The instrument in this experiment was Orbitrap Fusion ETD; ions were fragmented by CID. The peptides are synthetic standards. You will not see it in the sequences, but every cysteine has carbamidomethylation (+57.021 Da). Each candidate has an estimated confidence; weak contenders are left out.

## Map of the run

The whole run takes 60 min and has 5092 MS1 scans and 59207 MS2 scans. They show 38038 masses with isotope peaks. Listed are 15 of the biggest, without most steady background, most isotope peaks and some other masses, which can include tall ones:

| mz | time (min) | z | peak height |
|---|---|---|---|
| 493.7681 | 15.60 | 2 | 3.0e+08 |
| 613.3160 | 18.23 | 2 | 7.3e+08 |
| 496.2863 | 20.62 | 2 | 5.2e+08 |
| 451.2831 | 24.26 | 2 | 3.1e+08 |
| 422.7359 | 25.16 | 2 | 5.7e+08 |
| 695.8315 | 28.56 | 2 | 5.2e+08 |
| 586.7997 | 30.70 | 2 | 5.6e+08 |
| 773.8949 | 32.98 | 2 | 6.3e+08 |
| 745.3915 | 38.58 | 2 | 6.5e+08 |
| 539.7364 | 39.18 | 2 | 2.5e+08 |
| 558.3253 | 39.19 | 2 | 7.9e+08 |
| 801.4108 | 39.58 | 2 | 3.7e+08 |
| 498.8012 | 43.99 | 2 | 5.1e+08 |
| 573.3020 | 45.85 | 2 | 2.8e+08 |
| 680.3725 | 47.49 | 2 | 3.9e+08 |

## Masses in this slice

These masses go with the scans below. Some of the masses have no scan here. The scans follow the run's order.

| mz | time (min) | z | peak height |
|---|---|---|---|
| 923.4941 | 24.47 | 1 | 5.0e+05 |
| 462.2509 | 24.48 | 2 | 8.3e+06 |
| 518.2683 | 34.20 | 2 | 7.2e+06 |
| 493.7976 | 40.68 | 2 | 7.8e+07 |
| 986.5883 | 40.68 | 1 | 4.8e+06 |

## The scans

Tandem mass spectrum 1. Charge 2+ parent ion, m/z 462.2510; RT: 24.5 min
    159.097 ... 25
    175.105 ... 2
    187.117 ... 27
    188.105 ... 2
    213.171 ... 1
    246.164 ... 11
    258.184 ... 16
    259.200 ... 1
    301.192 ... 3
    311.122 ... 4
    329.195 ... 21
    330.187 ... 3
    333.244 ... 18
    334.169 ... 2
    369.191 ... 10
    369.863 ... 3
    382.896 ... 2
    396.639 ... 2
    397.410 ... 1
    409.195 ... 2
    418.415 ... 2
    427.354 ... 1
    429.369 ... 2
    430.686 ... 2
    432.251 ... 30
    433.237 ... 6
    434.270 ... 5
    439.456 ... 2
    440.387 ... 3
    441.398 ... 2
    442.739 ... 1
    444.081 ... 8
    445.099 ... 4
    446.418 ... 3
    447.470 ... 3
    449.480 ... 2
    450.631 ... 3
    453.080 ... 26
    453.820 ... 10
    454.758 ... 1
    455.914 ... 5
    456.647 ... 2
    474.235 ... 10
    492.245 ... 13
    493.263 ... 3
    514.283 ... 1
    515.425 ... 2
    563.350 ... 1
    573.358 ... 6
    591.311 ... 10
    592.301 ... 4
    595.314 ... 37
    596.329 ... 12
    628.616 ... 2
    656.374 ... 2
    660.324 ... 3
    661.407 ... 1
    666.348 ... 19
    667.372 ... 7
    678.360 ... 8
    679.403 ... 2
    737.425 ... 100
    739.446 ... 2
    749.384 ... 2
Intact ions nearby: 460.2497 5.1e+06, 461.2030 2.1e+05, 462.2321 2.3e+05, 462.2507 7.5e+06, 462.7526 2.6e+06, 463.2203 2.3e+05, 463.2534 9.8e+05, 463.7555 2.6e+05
Best match: SVAAYVSAR 0.99
Annotated peaks: {"y2": 246.164, "y4": 432.251, "y5": 595.314, "y6": 666.348, "y7++": 369.191, "b5": 492.245, "b6": 591.311, "b7": 678.360, "b8": 749.384, "b5-H2O": 474.235, "b7-H2O": 660.324, "int(AYV)": 334.169}

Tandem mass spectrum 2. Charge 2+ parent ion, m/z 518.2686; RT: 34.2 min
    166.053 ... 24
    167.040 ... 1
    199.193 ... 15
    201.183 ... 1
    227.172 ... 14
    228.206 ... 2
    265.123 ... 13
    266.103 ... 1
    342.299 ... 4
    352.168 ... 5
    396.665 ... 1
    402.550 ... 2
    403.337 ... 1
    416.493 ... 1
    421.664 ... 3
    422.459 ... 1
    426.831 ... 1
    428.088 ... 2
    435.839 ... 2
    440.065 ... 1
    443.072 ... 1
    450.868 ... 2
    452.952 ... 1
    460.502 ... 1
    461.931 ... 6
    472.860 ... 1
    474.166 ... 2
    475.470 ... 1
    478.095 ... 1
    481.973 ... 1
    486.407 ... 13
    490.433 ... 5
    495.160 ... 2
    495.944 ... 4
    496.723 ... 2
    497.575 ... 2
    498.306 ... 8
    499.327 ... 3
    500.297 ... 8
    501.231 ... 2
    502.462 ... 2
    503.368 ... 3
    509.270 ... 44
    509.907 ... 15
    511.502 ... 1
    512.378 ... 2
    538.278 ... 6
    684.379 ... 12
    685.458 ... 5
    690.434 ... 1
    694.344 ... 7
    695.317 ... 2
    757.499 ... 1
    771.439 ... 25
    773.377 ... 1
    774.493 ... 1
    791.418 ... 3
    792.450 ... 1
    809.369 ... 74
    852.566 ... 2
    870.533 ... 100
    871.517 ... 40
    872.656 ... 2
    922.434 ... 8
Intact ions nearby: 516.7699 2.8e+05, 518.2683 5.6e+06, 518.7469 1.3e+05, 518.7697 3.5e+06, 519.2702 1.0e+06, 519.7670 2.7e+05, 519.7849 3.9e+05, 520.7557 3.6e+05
Best match: ILDRWSVM[+15.9949] 0.99
Annotated peaks: {"y1": 166.053, "y2": 265.123, "y5": 694.344, "y6": 809.369, "y7": 922.434, "b2": 227.172, "b4": 498.306, "b5": 684.379, "b6": 771.439, "y6-NH3++": 396.665, "parent-H2O++": 509.270}

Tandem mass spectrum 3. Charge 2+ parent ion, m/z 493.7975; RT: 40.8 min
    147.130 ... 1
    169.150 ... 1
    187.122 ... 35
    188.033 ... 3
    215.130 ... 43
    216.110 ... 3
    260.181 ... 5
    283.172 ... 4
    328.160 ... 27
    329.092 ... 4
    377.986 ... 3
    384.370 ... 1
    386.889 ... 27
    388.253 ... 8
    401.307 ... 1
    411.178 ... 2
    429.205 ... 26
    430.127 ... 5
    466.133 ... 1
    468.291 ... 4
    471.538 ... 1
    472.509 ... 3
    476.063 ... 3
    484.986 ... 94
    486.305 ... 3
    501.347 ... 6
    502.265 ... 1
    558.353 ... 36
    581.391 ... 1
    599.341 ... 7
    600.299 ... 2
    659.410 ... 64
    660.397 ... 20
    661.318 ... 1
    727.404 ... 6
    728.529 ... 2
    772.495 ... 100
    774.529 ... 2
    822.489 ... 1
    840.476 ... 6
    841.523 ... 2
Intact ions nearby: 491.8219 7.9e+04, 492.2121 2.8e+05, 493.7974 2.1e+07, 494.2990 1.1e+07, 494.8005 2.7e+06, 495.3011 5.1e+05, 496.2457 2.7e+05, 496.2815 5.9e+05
Best match: DVLTGLQLK 0.99
Annotated peaks: {"y3": 388.253, "y4": 501.347, "y5": 558.353, "y6": 659.410, "y7": 772.495, "b6": 599.341, "b7": 727.404, "b8": 840.476, "b8-H2O": 822.489}

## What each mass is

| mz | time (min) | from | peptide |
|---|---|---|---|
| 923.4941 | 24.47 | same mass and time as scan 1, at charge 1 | SVAAYVSAR |
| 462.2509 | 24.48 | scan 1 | SVAAYVSAR |
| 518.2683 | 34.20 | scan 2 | ILDRWSVM[+15.9949] |
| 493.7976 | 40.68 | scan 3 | DVLTGLQLK |
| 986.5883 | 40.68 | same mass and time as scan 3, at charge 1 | DVLTGLQLK |